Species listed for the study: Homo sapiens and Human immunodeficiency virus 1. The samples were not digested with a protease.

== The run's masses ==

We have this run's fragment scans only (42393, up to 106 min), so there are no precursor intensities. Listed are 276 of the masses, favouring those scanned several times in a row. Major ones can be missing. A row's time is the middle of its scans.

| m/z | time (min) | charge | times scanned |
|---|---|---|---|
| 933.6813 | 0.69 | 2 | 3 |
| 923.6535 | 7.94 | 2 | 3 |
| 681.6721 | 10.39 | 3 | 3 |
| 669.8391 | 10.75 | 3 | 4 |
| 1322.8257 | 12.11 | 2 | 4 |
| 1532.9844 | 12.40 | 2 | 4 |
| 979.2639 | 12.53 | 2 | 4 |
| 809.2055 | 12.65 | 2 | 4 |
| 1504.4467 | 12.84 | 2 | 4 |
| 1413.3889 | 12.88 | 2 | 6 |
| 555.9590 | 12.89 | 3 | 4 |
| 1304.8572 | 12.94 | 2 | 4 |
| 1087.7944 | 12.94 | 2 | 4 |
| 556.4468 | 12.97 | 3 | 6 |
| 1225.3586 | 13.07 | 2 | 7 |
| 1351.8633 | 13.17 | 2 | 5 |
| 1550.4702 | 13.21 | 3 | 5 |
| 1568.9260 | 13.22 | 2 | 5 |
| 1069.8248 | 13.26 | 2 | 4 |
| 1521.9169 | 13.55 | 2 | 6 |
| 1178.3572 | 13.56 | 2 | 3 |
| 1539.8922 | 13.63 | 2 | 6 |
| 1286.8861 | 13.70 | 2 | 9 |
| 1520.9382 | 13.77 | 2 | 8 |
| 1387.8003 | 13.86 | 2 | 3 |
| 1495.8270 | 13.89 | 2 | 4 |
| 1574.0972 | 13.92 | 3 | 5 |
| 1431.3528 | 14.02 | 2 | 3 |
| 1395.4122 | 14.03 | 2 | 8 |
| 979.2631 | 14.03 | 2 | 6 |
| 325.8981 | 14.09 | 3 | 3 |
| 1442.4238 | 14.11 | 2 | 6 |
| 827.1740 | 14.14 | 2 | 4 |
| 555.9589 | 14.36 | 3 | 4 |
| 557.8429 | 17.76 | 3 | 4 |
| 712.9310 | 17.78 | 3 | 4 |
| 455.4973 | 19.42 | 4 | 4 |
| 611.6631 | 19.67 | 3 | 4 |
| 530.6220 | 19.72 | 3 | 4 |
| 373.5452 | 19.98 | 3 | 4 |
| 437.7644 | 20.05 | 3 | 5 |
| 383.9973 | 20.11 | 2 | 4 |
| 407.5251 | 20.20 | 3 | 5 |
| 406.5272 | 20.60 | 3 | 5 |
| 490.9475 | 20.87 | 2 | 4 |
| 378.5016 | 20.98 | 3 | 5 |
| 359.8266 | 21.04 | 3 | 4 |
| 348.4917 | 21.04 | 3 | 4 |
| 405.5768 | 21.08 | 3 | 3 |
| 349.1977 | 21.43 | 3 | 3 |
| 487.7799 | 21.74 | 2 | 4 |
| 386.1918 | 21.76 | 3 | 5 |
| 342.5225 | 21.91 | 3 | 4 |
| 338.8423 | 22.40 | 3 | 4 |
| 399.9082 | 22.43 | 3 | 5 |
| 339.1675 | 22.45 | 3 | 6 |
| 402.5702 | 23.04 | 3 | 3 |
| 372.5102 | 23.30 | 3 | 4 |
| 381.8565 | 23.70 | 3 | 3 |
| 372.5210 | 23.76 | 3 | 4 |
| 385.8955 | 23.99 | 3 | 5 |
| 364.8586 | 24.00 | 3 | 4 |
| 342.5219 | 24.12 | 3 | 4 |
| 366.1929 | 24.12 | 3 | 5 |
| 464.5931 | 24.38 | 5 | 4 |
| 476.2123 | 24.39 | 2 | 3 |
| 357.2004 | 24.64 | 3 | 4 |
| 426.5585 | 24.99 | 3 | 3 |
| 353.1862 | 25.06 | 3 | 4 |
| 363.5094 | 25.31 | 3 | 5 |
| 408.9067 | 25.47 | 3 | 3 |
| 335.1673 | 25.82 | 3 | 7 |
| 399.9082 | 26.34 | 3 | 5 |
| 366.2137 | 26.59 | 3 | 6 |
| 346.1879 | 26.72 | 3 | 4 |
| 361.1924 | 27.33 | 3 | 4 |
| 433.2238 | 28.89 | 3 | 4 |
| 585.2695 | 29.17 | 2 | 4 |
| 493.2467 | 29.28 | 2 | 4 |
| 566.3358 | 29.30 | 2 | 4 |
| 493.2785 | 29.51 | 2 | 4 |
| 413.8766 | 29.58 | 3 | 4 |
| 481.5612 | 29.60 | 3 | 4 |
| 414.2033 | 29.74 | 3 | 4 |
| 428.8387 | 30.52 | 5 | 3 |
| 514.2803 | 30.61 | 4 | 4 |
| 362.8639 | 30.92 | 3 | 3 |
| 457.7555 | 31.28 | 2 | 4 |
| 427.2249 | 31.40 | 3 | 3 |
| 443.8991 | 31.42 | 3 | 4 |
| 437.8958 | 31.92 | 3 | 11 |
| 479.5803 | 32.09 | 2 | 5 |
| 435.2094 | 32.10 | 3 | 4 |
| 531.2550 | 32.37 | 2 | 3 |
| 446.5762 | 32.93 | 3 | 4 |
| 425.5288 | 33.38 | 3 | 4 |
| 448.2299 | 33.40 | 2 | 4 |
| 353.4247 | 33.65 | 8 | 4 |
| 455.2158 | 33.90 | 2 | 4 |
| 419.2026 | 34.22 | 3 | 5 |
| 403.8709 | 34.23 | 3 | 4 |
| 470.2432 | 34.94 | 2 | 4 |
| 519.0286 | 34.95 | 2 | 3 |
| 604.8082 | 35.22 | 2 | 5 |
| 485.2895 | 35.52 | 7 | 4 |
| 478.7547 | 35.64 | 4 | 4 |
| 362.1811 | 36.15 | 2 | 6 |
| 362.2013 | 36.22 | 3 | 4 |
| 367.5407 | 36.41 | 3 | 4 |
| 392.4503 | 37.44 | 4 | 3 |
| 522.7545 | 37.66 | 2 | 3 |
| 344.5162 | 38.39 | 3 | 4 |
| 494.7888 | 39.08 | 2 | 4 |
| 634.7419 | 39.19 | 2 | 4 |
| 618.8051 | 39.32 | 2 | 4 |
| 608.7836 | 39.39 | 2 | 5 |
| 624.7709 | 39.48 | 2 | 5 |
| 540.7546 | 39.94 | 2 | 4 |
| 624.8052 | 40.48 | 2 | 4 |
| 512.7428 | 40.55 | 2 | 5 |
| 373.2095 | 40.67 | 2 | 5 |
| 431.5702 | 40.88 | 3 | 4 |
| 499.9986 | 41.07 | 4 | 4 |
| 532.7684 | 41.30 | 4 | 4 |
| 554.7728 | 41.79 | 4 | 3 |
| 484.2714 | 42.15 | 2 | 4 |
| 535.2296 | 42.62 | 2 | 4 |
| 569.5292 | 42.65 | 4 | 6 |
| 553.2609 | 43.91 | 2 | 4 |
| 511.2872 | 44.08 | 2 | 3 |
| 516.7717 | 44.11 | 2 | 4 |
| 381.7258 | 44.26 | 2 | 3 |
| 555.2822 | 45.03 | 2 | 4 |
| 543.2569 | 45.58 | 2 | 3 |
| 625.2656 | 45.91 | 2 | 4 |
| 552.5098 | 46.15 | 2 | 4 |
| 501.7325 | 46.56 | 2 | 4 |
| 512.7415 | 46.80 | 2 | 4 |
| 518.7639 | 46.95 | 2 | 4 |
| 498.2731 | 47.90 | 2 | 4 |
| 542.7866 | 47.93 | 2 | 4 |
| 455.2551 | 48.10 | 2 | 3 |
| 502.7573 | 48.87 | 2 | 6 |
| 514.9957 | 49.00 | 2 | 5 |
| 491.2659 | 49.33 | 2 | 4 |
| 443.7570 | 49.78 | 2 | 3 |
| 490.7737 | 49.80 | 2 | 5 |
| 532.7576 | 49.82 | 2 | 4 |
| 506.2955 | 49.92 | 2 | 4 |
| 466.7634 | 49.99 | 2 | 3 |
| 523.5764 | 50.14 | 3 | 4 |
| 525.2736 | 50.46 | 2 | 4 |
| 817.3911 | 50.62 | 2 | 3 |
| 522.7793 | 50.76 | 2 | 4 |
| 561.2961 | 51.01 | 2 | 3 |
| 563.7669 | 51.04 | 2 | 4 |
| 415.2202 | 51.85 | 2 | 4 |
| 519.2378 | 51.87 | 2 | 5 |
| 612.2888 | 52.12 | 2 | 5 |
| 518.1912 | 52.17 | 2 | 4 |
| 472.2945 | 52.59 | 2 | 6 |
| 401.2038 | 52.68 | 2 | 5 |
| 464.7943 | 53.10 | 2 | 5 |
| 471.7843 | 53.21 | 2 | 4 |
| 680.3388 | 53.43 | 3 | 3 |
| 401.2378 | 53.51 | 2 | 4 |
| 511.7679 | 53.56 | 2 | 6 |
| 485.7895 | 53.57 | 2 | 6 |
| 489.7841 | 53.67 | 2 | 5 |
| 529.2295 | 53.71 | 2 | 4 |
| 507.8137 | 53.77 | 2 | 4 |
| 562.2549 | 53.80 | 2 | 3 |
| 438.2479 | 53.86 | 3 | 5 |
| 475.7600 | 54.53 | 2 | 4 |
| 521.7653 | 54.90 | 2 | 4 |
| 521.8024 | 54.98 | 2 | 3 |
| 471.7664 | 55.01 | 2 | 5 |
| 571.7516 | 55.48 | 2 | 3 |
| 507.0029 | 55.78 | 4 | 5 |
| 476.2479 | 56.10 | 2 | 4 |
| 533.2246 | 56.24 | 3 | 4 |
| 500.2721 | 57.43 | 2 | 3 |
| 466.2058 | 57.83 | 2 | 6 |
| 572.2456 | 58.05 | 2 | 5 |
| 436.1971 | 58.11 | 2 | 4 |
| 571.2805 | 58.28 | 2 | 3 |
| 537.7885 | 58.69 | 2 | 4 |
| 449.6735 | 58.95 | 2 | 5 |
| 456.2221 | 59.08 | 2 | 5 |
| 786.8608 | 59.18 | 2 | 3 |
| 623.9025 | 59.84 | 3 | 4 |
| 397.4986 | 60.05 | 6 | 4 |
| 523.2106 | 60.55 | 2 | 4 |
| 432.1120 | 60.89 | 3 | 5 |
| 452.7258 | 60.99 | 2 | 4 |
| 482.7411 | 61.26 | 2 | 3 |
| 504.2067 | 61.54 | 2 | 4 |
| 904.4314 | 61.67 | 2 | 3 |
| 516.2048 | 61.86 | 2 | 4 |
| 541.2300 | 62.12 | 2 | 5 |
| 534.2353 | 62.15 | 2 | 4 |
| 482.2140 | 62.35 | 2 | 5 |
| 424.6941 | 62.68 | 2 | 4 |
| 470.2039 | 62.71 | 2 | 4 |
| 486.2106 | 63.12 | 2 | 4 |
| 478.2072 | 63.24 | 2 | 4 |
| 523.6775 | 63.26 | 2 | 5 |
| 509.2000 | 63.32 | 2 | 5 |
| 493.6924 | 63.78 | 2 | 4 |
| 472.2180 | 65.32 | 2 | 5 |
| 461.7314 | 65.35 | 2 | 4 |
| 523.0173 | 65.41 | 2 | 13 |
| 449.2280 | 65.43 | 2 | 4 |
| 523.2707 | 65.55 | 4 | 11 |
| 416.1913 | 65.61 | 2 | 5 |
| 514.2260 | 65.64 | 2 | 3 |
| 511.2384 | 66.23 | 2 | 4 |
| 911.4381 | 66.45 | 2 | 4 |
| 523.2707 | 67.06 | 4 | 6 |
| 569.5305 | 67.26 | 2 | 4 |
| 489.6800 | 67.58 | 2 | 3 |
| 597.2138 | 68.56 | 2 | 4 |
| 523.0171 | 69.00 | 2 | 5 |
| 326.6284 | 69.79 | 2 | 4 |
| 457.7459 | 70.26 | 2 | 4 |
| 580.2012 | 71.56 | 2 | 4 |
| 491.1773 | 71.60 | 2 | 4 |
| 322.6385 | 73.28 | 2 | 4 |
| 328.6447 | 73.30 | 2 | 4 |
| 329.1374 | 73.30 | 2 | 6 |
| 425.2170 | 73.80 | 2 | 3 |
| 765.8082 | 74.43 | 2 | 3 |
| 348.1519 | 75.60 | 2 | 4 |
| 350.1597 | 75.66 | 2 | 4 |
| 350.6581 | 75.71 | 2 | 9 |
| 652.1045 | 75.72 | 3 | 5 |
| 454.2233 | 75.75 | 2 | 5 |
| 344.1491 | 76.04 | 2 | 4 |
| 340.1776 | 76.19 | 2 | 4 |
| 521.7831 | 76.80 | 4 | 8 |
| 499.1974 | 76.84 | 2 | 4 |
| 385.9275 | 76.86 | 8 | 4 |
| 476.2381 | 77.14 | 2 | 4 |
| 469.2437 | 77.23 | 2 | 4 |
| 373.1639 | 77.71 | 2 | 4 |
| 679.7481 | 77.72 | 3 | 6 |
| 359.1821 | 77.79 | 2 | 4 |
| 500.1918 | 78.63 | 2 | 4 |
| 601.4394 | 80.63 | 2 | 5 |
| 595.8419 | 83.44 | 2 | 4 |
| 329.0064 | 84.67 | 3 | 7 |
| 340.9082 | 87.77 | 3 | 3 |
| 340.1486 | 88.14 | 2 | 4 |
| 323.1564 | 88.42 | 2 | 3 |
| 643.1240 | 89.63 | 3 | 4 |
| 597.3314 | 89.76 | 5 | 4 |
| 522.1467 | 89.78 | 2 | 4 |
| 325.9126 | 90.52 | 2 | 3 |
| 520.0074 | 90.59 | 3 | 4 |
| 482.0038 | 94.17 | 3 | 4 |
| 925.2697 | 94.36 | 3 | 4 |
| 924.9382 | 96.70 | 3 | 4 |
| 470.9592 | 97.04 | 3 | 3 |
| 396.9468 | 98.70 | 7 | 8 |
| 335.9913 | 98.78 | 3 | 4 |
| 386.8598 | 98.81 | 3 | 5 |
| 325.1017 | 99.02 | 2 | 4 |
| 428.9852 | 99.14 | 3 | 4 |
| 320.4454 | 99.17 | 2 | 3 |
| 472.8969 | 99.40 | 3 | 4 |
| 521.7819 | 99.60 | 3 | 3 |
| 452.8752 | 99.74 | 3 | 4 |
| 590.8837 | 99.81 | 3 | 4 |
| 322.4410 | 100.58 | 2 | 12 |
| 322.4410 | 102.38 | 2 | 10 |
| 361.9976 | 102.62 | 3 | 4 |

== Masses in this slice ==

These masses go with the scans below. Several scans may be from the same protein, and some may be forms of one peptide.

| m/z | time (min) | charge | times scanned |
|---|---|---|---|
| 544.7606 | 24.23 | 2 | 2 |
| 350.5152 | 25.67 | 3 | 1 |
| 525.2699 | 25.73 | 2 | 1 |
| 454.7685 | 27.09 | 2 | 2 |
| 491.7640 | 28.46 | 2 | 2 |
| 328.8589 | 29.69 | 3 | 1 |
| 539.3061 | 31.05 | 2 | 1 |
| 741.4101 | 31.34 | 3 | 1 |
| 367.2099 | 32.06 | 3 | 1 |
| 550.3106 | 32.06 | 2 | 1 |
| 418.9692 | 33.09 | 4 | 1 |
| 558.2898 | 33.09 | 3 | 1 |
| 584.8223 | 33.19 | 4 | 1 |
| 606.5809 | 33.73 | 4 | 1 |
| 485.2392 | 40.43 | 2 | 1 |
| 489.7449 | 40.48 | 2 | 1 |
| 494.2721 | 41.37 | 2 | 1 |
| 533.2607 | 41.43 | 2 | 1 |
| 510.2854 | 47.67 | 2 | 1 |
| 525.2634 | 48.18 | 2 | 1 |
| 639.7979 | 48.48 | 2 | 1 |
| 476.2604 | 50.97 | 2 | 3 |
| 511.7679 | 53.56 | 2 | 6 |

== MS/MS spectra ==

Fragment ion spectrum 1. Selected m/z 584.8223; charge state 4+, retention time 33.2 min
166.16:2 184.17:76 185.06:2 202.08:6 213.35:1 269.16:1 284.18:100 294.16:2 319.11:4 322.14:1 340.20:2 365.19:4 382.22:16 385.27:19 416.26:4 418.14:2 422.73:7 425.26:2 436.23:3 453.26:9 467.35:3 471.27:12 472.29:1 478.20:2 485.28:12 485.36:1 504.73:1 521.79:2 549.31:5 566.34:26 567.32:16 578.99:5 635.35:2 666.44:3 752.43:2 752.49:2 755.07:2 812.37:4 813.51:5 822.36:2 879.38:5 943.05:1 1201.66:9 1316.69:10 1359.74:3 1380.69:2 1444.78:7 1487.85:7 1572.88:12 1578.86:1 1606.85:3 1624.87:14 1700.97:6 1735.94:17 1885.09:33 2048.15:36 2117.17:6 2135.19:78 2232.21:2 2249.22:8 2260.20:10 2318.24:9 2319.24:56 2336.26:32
Ions assigned:
  1201.66 y10
  1316.69 y11 +D
  1444.78 y12 +K
  1572.88 y13 +K
  1700.97 y14 +K
  1885.09 y16 +AI
  943.05 y16++
  2135.19 y18 +SY
  2249.22 y19 +N
  202.08 b2 +SN
  471.27 y8-H2O++
  2117.17 y18-H2O
  2232.21 y19-NH3
  185.06 b2-NH3
  2336.26 p
  322.14 internal SYA
Peptide: SNSYAIKKKDELERVAKSNR
Conf.: 90%
From: Small ribosomal subunit protein uS7 (RPS5, P46782)

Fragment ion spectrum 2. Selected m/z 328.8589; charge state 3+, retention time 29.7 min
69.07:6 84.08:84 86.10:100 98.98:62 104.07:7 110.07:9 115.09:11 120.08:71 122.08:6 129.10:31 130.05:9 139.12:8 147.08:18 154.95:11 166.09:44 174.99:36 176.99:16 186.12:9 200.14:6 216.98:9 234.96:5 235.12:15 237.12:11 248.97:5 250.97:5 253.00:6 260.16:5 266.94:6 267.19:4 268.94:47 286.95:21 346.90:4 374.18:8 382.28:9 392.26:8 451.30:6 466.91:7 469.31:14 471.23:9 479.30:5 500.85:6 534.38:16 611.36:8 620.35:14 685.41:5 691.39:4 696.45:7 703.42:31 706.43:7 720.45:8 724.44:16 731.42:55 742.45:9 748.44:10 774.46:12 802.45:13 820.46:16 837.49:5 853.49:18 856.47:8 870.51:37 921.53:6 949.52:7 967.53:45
Ions assigned:
  166.09 y1 +F
  237.12 y2 +A
  374.18 y3 +H
  471.23 y4 +P
  856.47 y8
  186.12 b2 +KG
  748.44 b7
  731.42 b7-NH3
  802.45 b8-NH3
  720.45 a7
  84.08 immonium K-NH3
  86.10 immonium L/I
  110.07 immonium H
  120.08 immonium F
Peptide: KGKLSPHAF
Conf.: 99%
From: Trans-Golgi network integral membrane protein 2 (TGOLN2, O43493)

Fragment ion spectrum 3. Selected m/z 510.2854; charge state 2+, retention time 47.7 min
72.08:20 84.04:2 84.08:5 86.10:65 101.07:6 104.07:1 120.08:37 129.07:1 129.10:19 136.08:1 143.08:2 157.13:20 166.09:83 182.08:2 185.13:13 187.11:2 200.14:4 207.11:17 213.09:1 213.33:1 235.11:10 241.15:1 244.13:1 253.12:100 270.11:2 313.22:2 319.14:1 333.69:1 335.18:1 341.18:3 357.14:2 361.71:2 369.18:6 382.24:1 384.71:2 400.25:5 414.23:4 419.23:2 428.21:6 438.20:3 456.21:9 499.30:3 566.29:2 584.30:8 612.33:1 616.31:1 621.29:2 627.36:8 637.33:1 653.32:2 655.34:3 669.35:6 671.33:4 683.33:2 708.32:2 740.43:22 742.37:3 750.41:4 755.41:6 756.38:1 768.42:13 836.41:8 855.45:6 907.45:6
Ions assigned:
  166.09 y1 +F
  627.36 b6
  740.43 b7 +L
  361.71 b7-H2O++
  419.23 b8-NH3++
  313.22 internal KAL
  84.08 immonium K-NH3
  86.10 immonium L/I
  120.08 immonium F
Peptide: RSSPKALNF
Conf.: 45%
Runners-up: RAISAQQVF, 15%
More than one sequence is compatible with the scan.

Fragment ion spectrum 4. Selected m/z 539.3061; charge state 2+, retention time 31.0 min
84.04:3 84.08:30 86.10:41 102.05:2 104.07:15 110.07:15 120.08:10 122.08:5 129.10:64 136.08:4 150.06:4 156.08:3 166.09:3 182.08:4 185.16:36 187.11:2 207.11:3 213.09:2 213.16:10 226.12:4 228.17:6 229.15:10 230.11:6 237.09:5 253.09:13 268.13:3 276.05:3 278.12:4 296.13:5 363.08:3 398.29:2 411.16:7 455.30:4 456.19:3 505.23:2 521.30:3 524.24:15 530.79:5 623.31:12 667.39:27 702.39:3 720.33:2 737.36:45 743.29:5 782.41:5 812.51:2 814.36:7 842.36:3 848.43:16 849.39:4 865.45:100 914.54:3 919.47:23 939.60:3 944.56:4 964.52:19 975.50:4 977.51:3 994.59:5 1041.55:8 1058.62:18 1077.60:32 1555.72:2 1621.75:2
Ions assigned:
  182.08 y1 +Y
  524.24 y4 +GRE
  623.31 y5 +V
  737.36 y6 +N
  865.45 y7 +K
  964.52 y8 +V
  213.16 b2 +IV
  455.30 b4 +KN
  720.33 y6-NH3
  848.43 y7-NH3
  185.16 a2
  530.79 p-NH3++
  1077.60 p
  228.17 internal VK
  84.04 immonium E-H2O
  84.08 immonium K-NH3
  86.10 immonium L/I
  102.05 immonium E
  136.08 immonium Y
Peptide: IVKNVGREY
Conf.: 99%
From: Pre-mRNA cleavage complex 2 protein Pcf11 (PCF11, O94913)

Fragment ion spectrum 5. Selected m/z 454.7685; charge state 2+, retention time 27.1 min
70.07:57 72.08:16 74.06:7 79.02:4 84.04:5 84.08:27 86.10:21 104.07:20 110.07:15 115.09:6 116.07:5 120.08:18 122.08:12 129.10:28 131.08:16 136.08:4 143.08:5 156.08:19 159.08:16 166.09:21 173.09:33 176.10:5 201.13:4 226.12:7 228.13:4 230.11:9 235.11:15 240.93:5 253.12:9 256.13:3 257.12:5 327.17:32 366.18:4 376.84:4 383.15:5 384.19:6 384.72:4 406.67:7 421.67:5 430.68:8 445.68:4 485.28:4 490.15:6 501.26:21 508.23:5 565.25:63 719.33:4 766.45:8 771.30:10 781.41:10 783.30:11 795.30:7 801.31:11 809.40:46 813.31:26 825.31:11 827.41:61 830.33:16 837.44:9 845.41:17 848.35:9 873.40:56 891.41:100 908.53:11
Ions assigned:
  156.08 y1 +H
  766.45 y7
  143.08 b2 +AA
  115.09 a2
  908.53 p
  72.08 immonium V
  84.04 immonium Q-NH3
  84.08 immonium K-NH3
  86.10 immonium L/I
  110.07 immonium H
Peptide: AAVQKAIAH
Conf.: 25%
From: Guanylate-binding protein 1 (GBP1, P32455) (or a close relative), if the peptide is right

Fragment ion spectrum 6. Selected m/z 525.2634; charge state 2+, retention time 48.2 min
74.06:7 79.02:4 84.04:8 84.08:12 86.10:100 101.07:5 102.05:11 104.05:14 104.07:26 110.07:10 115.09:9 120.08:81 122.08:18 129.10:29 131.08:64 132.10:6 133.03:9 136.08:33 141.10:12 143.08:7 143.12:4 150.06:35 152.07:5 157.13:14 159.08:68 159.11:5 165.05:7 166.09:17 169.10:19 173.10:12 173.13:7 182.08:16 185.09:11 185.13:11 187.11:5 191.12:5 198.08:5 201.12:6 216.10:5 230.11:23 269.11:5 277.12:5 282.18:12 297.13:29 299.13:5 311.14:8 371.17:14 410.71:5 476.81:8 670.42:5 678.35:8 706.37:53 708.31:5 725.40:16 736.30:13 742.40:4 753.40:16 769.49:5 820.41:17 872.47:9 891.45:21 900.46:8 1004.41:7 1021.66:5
Ions assigned:
  150.06 y1 +M
  297.13 y2 +F
  706.37 y6
  820.41 y7 +N
  410.71 y7++
  891.45 y8 +A
  159.08 b2 +SA
  230.11 b3 +A
  753.40 b8
  900.46 b9 +F
  131.08 a2
  725.40 a8
  872.47 a9
  115.09 internal AA-CO
  143.08 internal AA
  104.05 immonium M
  120.08 immonium F
Peptide: SAANPRGVFM
Conf.: 99%
From: Valine--tRNA ligase (VARS1, P26640)

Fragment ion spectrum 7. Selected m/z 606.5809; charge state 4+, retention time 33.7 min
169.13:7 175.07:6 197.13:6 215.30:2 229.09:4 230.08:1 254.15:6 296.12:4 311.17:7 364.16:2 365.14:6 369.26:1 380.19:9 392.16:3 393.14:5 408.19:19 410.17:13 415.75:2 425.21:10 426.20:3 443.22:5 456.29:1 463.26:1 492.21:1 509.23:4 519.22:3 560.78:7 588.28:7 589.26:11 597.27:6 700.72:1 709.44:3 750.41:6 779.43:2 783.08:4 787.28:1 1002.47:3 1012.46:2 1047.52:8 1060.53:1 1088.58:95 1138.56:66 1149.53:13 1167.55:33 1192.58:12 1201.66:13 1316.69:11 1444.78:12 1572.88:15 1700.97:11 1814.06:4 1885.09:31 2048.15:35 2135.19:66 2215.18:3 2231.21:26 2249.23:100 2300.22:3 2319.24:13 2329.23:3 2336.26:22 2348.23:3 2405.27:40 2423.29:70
Compared with scan 1, the neutral mass is about 87.03 Da heavier. The peaks in common include scan 1's y10, y11, y12, y13, y14 and y16. Moved by the same mass: scan 1's y19 to 2336.26 (y20 here).
Ions assigned:
  415.75 y7++
  1201.66 y10 +ELE
  1316.69 y11 +D
  1444.78 y12 +K
  1572.88 y13 +K
  1700.97 y14 +K
  1814.06 y15 +I
  1885.09 y16 +A
  2336.26 y20
  779.43 y20+++
  175.07 b2 +SS
  2319.24 y20-NH3
  2423.29 p
  365.14 internal NSY
Peptide: SSNSYAIKKKDELERVAKSNR
Conf.: 99%
From: Small ribosomal subunit protein uS7 (RPS5, P46782)

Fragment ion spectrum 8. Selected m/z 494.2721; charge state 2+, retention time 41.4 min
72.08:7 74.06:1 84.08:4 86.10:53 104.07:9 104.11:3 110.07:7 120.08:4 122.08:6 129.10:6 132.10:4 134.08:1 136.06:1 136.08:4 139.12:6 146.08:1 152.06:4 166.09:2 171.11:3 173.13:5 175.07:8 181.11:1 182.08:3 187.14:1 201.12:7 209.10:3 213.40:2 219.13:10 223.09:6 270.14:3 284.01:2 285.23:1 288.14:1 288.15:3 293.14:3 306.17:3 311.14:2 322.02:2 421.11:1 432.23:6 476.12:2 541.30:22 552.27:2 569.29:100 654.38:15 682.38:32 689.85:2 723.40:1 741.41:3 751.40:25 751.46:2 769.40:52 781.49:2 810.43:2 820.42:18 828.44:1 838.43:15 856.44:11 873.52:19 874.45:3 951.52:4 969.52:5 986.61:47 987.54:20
Ions assigned:
  132.10 y1 +L
  219.13 y2 +S
  306.17 y3 +S
  432.23 b4
  569.29 b5 +H
  682.38 b6 +I
  769.40 b7 +S
  856.44 b8 +S
  201.12 y2-H2O
  288.15 y3-H2O
  552.27 b5-NH3
  751.40 b7-H2O
  838.43 b8-H2O
  541.30 a5
  654.38 a6
  741.41 a7
  828.44 a8
  987.54 p
  175.07 internal SS
  86.10 immonium L/I
  110.07 immonium H
  120.08 immonium F
Peptide: RAFGHISSL
Conf.: 99%
From: Zinc finger protein 514 (ZNF514, Q96K75)

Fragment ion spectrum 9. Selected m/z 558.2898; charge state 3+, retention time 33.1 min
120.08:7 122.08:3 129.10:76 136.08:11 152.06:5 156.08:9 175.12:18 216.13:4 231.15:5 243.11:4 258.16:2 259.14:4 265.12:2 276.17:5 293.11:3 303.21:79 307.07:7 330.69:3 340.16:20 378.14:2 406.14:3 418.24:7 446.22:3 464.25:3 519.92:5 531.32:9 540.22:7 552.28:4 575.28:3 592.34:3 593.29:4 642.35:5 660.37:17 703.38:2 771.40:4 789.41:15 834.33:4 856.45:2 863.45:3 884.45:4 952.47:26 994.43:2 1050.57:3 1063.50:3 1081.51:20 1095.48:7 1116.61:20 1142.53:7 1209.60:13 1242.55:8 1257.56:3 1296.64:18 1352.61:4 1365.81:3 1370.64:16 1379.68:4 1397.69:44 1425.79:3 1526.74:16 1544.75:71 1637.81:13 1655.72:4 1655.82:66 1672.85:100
Ions assigned:
  175.12 y1 +R
  303.21 y2 +K
  418.24 y3 +D
  531.32 y4 +I
  660.37 y5 +E
  330.69 y5++
  789.41 y6 +E
  952.47 y7 +Y
  1081.51 y8 +E
  1209.60 y9 +K
  1296.64 y10 +S
  1397.69 y11 +T
  1544.75 y12 +F
  276.17 b2 +KF
  464.25 b4 +TS
  592.34 b5 +K
  884.45 b7 +EY
  1142.53 b9 +EE
  1370.64 b11 +ID
  642.35 y5-H2O
  771.40 y6-H2O
  1063.50 y8-H2O
  1379.68 y11-H2O
  1526.74 y12-H2O
  258.16 b2-H2O
  259.14 b2-NH3
  703.38 b6-H2O
  856.45 a7
  552.28 p-H2O+++
  1672.85 p
  216.13 internal SK
  265.12 internal EY-CO
  293.11 internal EY
  446.22 internal TSKE
  120.08 immonium F
  136.08 immonium Y
Peptide: KFTSKEYEEIDKR
Conf.: 99%
From: Phospholipid-transporting ATPase IF (ATP11B, Q9Y2G3)

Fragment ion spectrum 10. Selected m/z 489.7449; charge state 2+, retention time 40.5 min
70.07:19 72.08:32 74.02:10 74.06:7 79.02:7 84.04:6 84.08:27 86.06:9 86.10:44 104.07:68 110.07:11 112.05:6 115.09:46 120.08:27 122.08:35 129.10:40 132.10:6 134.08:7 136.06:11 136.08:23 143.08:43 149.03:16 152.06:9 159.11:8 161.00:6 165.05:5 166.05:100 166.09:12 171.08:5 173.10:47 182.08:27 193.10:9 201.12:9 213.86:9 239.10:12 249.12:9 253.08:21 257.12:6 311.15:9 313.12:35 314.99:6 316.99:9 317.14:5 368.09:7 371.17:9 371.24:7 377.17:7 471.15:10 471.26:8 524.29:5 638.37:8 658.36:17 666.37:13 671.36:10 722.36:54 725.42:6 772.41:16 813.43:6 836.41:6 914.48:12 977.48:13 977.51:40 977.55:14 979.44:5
Ions assigned:
  166.05 y1 +M[Oxidation]
  313.12 y2 +F
  722.36 y6
  836.41 y7 +N
  143.08 b2 +AA
  257.12 b3 +N
  666.37 b7
  813.43 b8 +F
  249.12 y2-CH4SO
  658.36 y6-CH4SO
  772.41 y7-CH4SO
  115.09 a2
  638.37 a7
  70.07 immonium P
  72.08 immonium V
  120.08 immonium F
Peptide: AANPRGVFM[Oxidation]
Conf.: 98%
From: Valine--tRNA ligase (VARS1, P26640)

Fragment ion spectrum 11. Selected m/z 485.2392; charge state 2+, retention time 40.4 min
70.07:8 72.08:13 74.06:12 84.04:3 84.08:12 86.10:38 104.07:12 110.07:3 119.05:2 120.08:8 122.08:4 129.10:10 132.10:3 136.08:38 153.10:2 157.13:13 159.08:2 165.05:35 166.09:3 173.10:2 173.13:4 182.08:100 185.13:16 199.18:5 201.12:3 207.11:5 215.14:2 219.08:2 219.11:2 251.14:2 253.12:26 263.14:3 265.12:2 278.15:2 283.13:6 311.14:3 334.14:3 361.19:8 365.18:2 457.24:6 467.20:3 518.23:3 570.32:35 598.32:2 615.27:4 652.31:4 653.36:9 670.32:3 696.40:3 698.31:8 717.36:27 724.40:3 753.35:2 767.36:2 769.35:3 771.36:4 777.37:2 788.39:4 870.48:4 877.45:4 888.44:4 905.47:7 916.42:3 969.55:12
Ions assigned:
  182.08 y1 +Y
  253.12 y2 +A
  457.24 b5
  570.32 b6 +L
  717.36 b7 +M[Oxidation]
  788.39 b8 +A
  777.37 y8-CH4SO
  653.36 b7-CH4SO
  724.40 b8-CH4SO
  771.36 b8-NH3
  219.08 internal M[Oxidation]A
  84.08 immonium K-NH3
  86.10 immonium L/I
  136.08 immonium Y
Peptide: KAAADLM[Oxidation]AY
Conf.: 99%
From: Guanine nucleotide-binding protein G(I)/G(S)/G(O) subunit gamma-2 (GNG2, P59768)

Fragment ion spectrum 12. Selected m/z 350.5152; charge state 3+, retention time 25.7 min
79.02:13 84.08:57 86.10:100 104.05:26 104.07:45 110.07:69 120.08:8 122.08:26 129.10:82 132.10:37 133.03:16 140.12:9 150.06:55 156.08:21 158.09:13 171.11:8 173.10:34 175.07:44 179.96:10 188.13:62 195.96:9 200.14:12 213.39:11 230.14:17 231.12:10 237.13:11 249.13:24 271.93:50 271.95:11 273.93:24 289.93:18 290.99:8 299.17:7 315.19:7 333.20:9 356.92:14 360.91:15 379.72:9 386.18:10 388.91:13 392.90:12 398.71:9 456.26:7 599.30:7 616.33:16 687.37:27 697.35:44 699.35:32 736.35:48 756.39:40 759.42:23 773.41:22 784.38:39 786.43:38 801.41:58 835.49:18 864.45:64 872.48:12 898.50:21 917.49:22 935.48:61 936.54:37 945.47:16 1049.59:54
Ions assigned:
  150.06 y1 +M
  249.13 y2 +V
  386.18 y3 +H
  599.30 y5 +NV
  736.35 y6 +H
  864.45 y7 +K
  935.48 y8 +A
  801.41 b7
  784.38 b7-NH3
  158.09 a2
  773.41 a7
  84.08 immonium K-NH3
  104.05 immonium M
  110.07 immonium H
Peptide: NAKHNVHVM
Conf.: 99%
From: WD repeat-containing protein 13 (WDR13, Q9H1Z4)

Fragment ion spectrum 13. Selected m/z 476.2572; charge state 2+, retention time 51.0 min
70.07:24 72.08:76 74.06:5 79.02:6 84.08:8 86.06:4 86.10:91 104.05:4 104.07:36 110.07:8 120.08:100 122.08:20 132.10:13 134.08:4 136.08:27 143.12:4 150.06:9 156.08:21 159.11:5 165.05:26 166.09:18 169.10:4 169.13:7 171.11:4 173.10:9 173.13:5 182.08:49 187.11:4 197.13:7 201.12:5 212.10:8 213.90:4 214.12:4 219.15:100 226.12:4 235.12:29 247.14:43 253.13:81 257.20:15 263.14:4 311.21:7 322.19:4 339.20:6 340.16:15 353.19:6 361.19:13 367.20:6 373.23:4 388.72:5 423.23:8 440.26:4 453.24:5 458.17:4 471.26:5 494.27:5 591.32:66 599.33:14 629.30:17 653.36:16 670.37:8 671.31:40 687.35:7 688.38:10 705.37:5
Ions assigned:
  156.08 y1 +H
  253.13 y2 +P
  423.23 y4 +GI
  494.27 y5 +A
  591.32 y6 +P
  705.37 y7 +N
  353.19 y7++
  247.14 b2 +FV
  361.19 b3 +N
  235.12 y2-H2O
  219.15 a2
  143.12 internal GI-CO
  169.10 internal PA
  171.11 internal GI
  212.10 internal NP
  214.12 internal VN
  226.12 internal PAG
  339.20 internal PAGI
  340.16 internal NPAG
  70.07 immonium P
  72.08 immonium V
  86.10 immonium L/I
  110.07 immonium H
  120.08 immonium F
Peptide: FVNPAGIPH
Conf.: 99%
From: Nuclear RNA export factor 3 (NXF3, Q9H4D5)

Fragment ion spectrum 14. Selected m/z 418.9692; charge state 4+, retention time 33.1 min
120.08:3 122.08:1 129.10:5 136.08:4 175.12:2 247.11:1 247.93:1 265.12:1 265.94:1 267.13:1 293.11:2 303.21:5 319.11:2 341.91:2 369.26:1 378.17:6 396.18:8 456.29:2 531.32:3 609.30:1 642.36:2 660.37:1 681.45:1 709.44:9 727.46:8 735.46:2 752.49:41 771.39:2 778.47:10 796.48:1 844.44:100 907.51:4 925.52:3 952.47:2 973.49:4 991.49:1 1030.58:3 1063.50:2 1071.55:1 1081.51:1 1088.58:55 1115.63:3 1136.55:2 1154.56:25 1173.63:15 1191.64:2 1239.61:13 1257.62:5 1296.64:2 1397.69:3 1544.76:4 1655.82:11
The same neutral mass as scan 9, in a different charge state and at about the same time. Shared peaks include that scan's y2, y4, y5, y7, y8, y10, y11 and y12.
Ions assigned:
  175.12 y1 +R
  303.21 y2 +K
  531.32 y4 +ID
  660.37 y5 +E
  952.47 y7 +YE
  1081.51 y8 +E
  1296.64 y10 +SK
  1397.69 y11 +T
  1544.76 y12 +F
  642.36 y5-H2O
  771.39 y6-H2O
  1063.50 y8-H2O
  120.08 immonium F
  136.08 immonium Y
Peptide: KFTSKEYEEIDKR
Conf.: 90%
From: Phospholipid-transporting ATPase IF (ATP11B, Q9Y2G3)

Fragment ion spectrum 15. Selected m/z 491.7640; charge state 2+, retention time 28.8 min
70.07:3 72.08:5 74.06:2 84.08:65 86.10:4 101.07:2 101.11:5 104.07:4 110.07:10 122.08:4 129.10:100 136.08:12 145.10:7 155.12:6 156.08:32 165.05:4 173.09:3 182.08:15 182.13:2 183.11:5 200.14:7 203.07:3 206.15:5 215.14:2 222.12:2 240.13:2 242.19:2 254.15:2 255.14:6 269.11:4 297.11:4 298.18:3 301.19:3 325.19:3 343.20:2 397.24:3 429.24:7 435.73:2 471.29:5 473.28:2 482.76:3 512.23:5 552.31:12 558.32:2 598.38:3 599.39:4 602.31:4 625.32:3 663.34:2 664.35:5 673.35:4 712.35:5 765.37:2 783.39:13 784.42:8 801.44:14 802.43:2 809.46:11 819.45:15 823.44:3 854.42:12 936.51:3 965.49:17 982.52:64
Ions assigned:
  182.08 y1 +Y
  269.11 y2 +S
  512.23 y4 +KD
  783.39 y7 +LSA
  854.42 y8 +A
  200.14 b2 +KA
  471.29 b5 +LSA
  599.39 b6 +K
  801.44 b8 +DS
  765.37 y7-H2O
  182.13 b2-H2O
  183.11 b2-NH3
  784.42 b8-NH3
  101.11 a1
  482.76 p-H2O++
  982.52 p
  343.20 internal ALSA
  84.08 immonium K-NH3
  86.10 immonium L/I
  136.08 immonium Y
Peptide: KALSAKDSY
Conf.: 99%
From: Fibrous sheath-interacting protein 2 (FSIP2, Q5CZC0)

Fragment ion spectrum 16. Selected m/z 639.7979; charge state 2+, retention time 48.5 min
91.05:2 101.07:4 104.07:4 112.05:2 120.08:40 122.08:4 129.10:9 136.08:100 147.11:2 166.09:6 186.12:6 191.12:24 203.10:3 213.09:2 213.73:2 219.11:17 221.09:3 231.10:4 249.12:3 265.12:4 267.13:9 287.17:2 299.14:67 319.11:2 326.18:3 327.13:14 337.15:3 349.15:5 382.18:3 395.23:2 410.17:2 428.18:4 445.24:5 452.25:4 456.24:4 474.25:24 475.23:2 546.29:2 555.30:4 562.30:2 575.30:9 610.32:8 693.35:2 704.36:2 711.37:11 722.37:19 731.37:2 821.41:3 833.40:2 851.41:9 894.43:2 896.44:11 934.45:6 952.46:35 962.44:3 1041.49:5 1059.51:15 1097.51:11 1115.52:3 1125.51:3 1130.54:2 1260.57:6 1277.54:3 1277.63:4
Ions assigned:
  147.11 y1 +K
  474.25 y4 +PTE
  575.30 y5 +T
  722.37 y6 +F
  851.41 y7 +E
  952.46 y8 +T
  1115.52 y9 +Y
  327.13 b2 +YY
  428.18 b3 +T
  129.10 y1-H2O
  456.24 y4-H2O
  704.36 y6-H2O
  833.40 y7-H2O
  934.45 y8-H2O
  1097.51 y9-H2O
  410.17 b3-H2O
  299.14 a2
  203.10 internal TE-CO
  213.09 internal TE-H2O
  231.10 internal TE
  249.12 internal FT
  265.12 internal YT
  120.08 immonium F
  136.08 immonium Y
Peptide: YYTEFTPTEK
Conf.: 99%
From: Beta-2-microglobulin (B2M, P61769)

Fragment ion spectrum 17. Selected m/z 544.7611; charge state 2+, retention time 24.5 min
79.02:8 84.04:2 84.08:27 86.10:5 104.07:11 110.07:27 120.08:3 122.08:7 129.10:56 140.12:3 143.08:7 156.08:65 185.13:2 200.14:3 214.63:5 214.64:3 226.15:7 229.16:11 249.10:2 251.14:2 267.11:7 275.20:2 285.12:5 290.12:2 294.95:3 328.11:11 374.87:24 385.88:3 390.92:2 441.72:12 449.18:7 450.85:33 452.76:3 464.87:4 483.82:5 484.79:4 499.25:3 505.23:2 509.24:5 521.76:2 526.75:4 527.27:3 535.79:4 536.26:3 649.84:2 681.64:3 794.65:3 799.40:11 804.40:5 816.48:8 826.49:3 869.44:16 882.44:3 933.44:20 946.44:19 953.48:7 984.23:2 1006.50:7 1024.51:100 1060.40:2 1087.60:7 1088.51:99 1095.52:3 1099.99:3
Ions assigned:
  156.08 y1 +H
  285.12 y2 +E
  499.25 y4 +LT
  799.40 y7 +GSR
  946.44 y8 +M[Oxidation]
  509.24 y9++ +A
  143.08 b2 +AA
  290.12 b3 +M[Oxidation]
  804.40 b8
  933.44 b9 +E
  267.11 y2-H2O
  882.44 y8-CH4SO
  953.48 y9-CH4SO
  869.44 b9-CH4SO
  1088.51 p
  84.04 immonium E-H2O
  86.10 immonium L/I
  110.07 immonium H
Peptide: AAM[Oxidation]GSRLTEH
Conf.: 95%
From: Enhancer of mRNA-decapping protein 4 (EDC4, Q6P2E9)

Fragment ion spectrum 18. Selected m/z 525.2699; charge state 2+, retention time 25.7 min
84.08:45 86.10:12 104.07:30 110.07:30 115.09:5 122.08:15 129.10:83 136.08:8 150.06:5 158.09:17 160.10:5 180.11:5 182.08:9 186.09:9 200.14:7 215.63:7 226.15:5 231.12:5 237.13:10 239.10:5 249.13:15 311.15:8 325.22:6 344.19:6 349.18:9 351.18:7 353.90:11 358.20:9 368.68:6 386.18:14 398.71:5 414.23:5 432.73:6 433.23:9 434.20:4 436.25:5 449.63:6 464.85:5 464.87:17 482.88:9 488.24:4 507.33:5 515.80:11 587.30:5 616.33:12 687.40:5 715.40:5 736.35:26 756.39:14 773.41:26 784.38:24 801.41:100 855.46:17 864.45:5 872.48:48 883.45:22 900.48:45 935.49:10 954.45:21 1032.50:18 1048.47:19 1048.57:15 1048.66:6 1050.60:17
Same neutral mass as scan 12, at another charge and at about the same time. Shared peaks include scan 12's b7, y1, y2, y3, y6, y7 and y8.
Ions assigned:
  150.06 y1 +M
  249.13 y2 +V
  386.18 y3 +H
  736.35 y6 +HNV
  368.68 y6++
  864.45 y7 +K
  432.73 y7++
  935.49 y8 +A
  186.09 b2 +NA
  801.41 b7
  900.48 b8 +V
  433.23 b4-H2O
  784.38 b7-NH3
  883.45 b8-NH3
  158.09 a2
  773.41 a7
  872.48 a8
  351.18 internal HNV
  488.24 internal HNVH
  84.08 immonium K-NH3
  110.07 immonium H
Peptide: NAKHNVHVM
Conf.: 99%
From: WD repeat-containing protein 13 (WDR13, Q9H1Z4)

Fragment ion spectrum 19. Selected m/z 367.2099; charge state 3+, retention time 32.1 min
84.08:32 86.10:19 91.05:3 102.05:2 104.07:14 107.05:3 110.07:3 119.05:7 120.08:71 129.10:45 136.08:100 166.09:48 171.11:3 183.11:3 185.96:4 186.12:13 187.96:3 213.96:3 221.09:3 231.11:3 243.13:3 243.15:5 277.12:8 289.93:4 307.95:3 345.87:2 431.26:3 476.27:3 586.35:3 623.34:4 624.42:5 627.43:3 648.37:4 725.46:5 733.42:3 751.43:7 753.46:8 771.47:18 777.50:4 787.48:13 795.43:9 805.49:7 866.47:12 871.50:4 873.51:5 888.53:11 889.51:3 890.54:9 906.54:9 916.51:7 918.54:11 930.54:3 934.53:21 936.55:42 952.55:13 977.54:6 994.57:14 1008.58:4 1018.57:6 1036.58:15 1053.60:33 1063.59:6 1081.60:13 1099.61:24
Ions assigned:
  166.09 y1 +F
  623.34 y5
  751.43 y6 +K
  936.55 y8 +GK
  221.09 b2 +YG
  805.49 b7
  934.53 b8 +E
  277.12 y2-H2O
  733.42 y6-H2O
  431.26 y7-H2O++
  918.54 y8-H2O
  787.48 b7-H2O
  777.50 a7
  906.54 a8
  1099.61 p
  186.12 internal GK
  243.13 internal LE
  84.08 immonium K-NH3
  86.10 immonium L/I
  102.05 immonium E
  120.08 immonium F
  136.08 immonium Y
Peptide: YGKKSKLEF
Conf.: 99%
From: Tubulin alpha-1A chain (TUBA1A, Q71U36) (or a close relative)

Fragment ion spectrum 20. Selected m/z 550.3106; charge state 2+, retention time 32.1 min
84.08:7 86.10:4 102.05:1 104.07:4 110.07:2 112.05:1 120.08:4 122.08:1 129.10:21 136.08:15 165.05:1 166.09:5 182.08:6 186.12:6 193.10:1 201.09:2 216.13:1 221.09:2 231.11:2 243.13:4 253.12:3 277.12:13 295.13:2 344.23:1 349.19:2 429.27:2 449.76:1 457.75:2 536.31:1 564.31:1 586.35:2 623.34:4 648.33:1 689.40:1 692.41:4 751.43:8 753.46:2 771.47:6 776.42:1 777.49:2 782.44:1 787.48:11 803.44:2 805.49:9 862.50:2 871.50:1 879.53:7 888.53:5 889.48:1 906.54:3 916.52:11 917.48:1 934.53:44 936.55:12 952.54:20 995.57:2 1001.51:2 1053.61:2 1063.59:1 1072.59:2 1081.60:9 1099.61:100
The same neutral mass as scan 19, at another charge and at about the same time. Shared peaks include that scan's b2, b7, b8, y1, y5, y6 and y8.
Ions assigned:
  166.09 y1 +F
  295.13 y2 +E
  536.31 y4 +KL
  623.34 y5 +S
  751.43 y6 +K
  879.53 y7 +K
  936.55 y8 +G
  221.09 b2 +YG
  349.19 b3 +K
  564.31 b5 +KS
  692.41 b6 +K
  805.49 b7 +L
  934.53 b8 +E
  277.12 y2-H2O
  862.50 y7-NH3
  787.48 b7-H2O
  916.52 b8-H2O
  193.10 a2
  777.49 a7
  906.54 a8
  1099.61 p
  186.12 internal GK
  216.13 internal KS
  243.13 internal LE
  344.23 internal KKS
  84.08 immonium K-NH3
  86.10 immonium L/I
  102.05 immonium E
  120.08 immonium F
  136.08 immonium Y
Peptide: YGKKSKLEF
Conf.: 99%
From: Tubulin alpha-1A chain (TUBA1A, Q71U36) (or a close relative)

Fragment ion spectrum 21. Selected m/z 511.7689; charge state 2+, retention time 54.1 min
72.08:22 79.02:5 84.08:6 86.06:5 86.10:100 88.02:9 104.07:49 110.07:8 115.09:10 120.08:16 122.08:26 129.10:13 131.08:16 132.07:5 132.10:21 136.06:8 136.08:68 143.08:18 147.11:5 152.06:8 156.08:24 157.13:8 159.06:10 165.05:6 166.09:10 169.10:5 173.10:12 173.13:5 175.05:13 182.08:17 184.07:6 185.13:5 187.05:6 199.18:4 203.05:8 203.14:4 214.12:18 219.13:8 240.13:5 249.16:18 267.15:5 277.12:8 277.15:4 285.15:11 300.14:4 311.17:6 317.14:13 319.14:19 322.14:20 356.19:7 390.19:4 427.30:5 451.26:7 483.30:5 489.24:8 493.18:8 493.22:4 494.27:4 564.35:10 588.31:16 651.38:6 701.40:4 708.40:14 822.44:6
Ions assigned:
  156.08 y1 +H
  319.14 y2 +Y
  489.24 y4 +AV
  588.31 y5 +V
  701.40 y6 +I
  322.14 b3 +SAY
  131.08 a2
  72.08 immonium V
  86.10 immonium L/I
  110.07 immonium H
  136.08 immonium Y
Peptide: SAYIVAVYH
Conf.: 85%
From: DNA polymerase epsilon catalytic subunit A (POLE, Q07864)

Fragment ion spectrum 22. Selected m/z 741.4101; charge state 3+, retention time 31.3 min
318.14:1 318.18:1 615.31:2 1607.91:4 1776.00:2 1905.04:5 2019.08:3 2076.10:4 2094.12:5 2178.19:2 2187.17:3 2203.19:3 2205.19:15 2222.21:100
Ions assigned:
  318.18 y3 +NGK
  615.31 y6 +PAE
  1607.91 b13
  1776.00 b15 +PA
  1905.04 b16 +E
  2019.08 b17 +N
  2076.10 b18 +G
  2222.21 p
Peptide: IQRTPKIQVYSRHPAENGK
Conf.: 90%
From: Beta-2-microglobulin (B2M, P61769)

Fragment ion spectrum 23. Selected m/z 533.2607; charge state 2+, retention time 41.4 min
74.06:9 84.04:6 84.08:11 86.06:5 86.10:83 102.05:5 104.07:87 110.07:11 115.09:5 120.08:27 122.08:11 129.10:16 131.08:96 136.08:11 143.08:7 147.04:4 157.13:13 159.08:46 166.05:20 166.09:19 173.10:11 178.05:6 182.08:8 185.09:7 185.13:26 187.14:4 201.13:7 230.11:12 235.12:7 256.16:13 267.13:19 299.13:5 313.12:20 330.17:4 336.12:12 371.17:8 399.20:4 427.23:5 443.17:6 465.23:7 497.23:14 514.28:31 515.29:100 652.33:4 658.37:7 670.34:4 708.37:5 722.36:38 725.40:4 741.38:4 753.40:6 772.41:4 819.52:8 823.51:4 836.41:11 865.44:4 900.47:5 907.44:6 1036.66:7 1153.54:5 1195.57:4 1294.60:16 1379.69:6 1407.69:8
Relative to scan 6, this peptide measures about 15.99 Da heavier. Recurring here: that scan's b2, b3, b8 and b9. Shifted by that mass: that scan's y1 to 166.05, y2 to 313.12, y6 to 722.36, y7 to 836.41, y8 to 907.44.
Ions assigned:
  166.05 y1 +M[Oxidation]
  313.12 y2 +F
  722.36 y6
  836.41 y7 +N
  907.44 y8 +A
  159.08 b2 +SA
  230.11 b3 +A
  753.40 b8
  900.47 b9 +F
  102.05 y1-CH4SO
  658.37 y6-CH4SO
  772.41 y7-CH4SO
  131.08 a2
  725.40 a8
  120.08 immonium F
Peptide: SAANPRGVFM[Oxidation]
Conf.: 99%
From: Valine--tRNA ligase (VARS1, P26640)

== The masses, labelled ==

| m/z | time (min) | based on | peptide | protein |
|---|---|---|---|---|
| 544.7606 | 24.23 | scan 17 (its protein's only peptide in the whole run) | AAM[Oxidation]GSRLTEH | EDC4 (rests on one peptide) |
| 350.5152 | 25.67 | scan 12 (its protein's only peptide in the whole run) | NAKHNVHVM | WDR13 (rests on one peptide) |
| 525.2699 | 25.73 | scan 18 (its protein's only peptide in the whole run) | NAKHNVHVM | WDR13 (rests on one peptide) |
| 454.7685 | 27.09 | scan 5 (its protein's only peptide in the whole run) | AAVQKAIAH (only a guess) | GBP1 (or a close relative), if the peptide is right (rests on one peptide) |
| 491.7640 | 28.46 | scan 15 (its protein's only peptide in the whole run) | KALSAKDSY | FSIP2 (rests on one peptide) |
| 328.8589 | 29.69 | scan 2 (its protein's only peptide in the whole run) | KGKLSPHAF | TGOLN2 (rests on one peptide) |
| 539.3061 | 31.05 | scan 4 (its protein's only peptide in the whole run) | IVKNVGREY | PCF11 (rests on one peptide) |
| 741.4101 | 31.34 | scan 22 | IQRTPKIQVYSRHPAENGK | B2M |
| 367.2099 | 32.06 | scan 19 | YGKKSKLEF | TUBA1A (or a close relative) |
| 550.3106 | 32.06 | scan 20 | YGKKSKLEF | TUBA1A (or a close relative) |
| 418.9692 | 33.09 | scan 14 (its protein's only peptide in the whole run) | KFTSKEYEEIDKR | ATP11B (rests on one peptide) |
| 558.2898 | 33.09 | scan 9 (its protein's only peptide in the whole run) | KFTSKEYEEIDKR | ATP11B (rests on one peptide) |
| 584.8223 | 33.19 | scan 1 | SNSYAIKKKDELERVAKSNR | RPS5 |
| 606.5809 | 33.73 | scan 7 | SSNSYAIKKKDELERVAKSNR | RPS5 |
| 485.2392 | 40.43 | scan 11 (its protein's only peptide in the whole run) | KAAADLM[Oxidation]AY | GNG2 (rests on one peptide) |
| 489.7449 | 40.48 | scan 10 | AANPRGVFM[Oxidation] | VARS1 |
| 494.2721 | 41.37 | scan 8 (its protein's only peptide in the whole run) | RAFGHISSL | ZNF514 (rests on one peptide) |
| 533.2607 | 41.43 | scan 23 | SAANPRGVFM[Oxidation] | VARS1 |
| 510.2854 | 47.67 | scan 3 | RSSPKALNF (only a guess) | - |
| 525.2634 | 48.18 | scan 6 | SAANPRGVFM | VARS1 |
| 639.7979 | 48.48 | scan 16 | YYTEFTPTEK | B2M |
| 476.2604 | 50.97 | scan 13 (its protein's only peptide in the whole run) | FVNPAGIPH | NXF3 (rests on one peptide) |
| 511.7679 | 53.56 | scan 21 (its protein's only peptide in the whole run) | SAYIVAVYH | POLE (rests on one peptide) |

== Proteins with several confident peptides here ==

- Scans 1 and 7: 2 peptides of Small ribosomal subunit protein uS7 (RPS5, P46782). These scans cover residues 184-204 of its 204 residues.
- Scans 6, 10 and 23: 2 peptides of Valine--tRNA ligase (VARS1, P26640). These scans cover residues 329-338 of its 1264 residues.
- Scans 16 and 22: 2 peptides of Beta-2-microglobulin (B2M, P61769). These scans cover residues 21-39 and 86-95 of its 119 residues.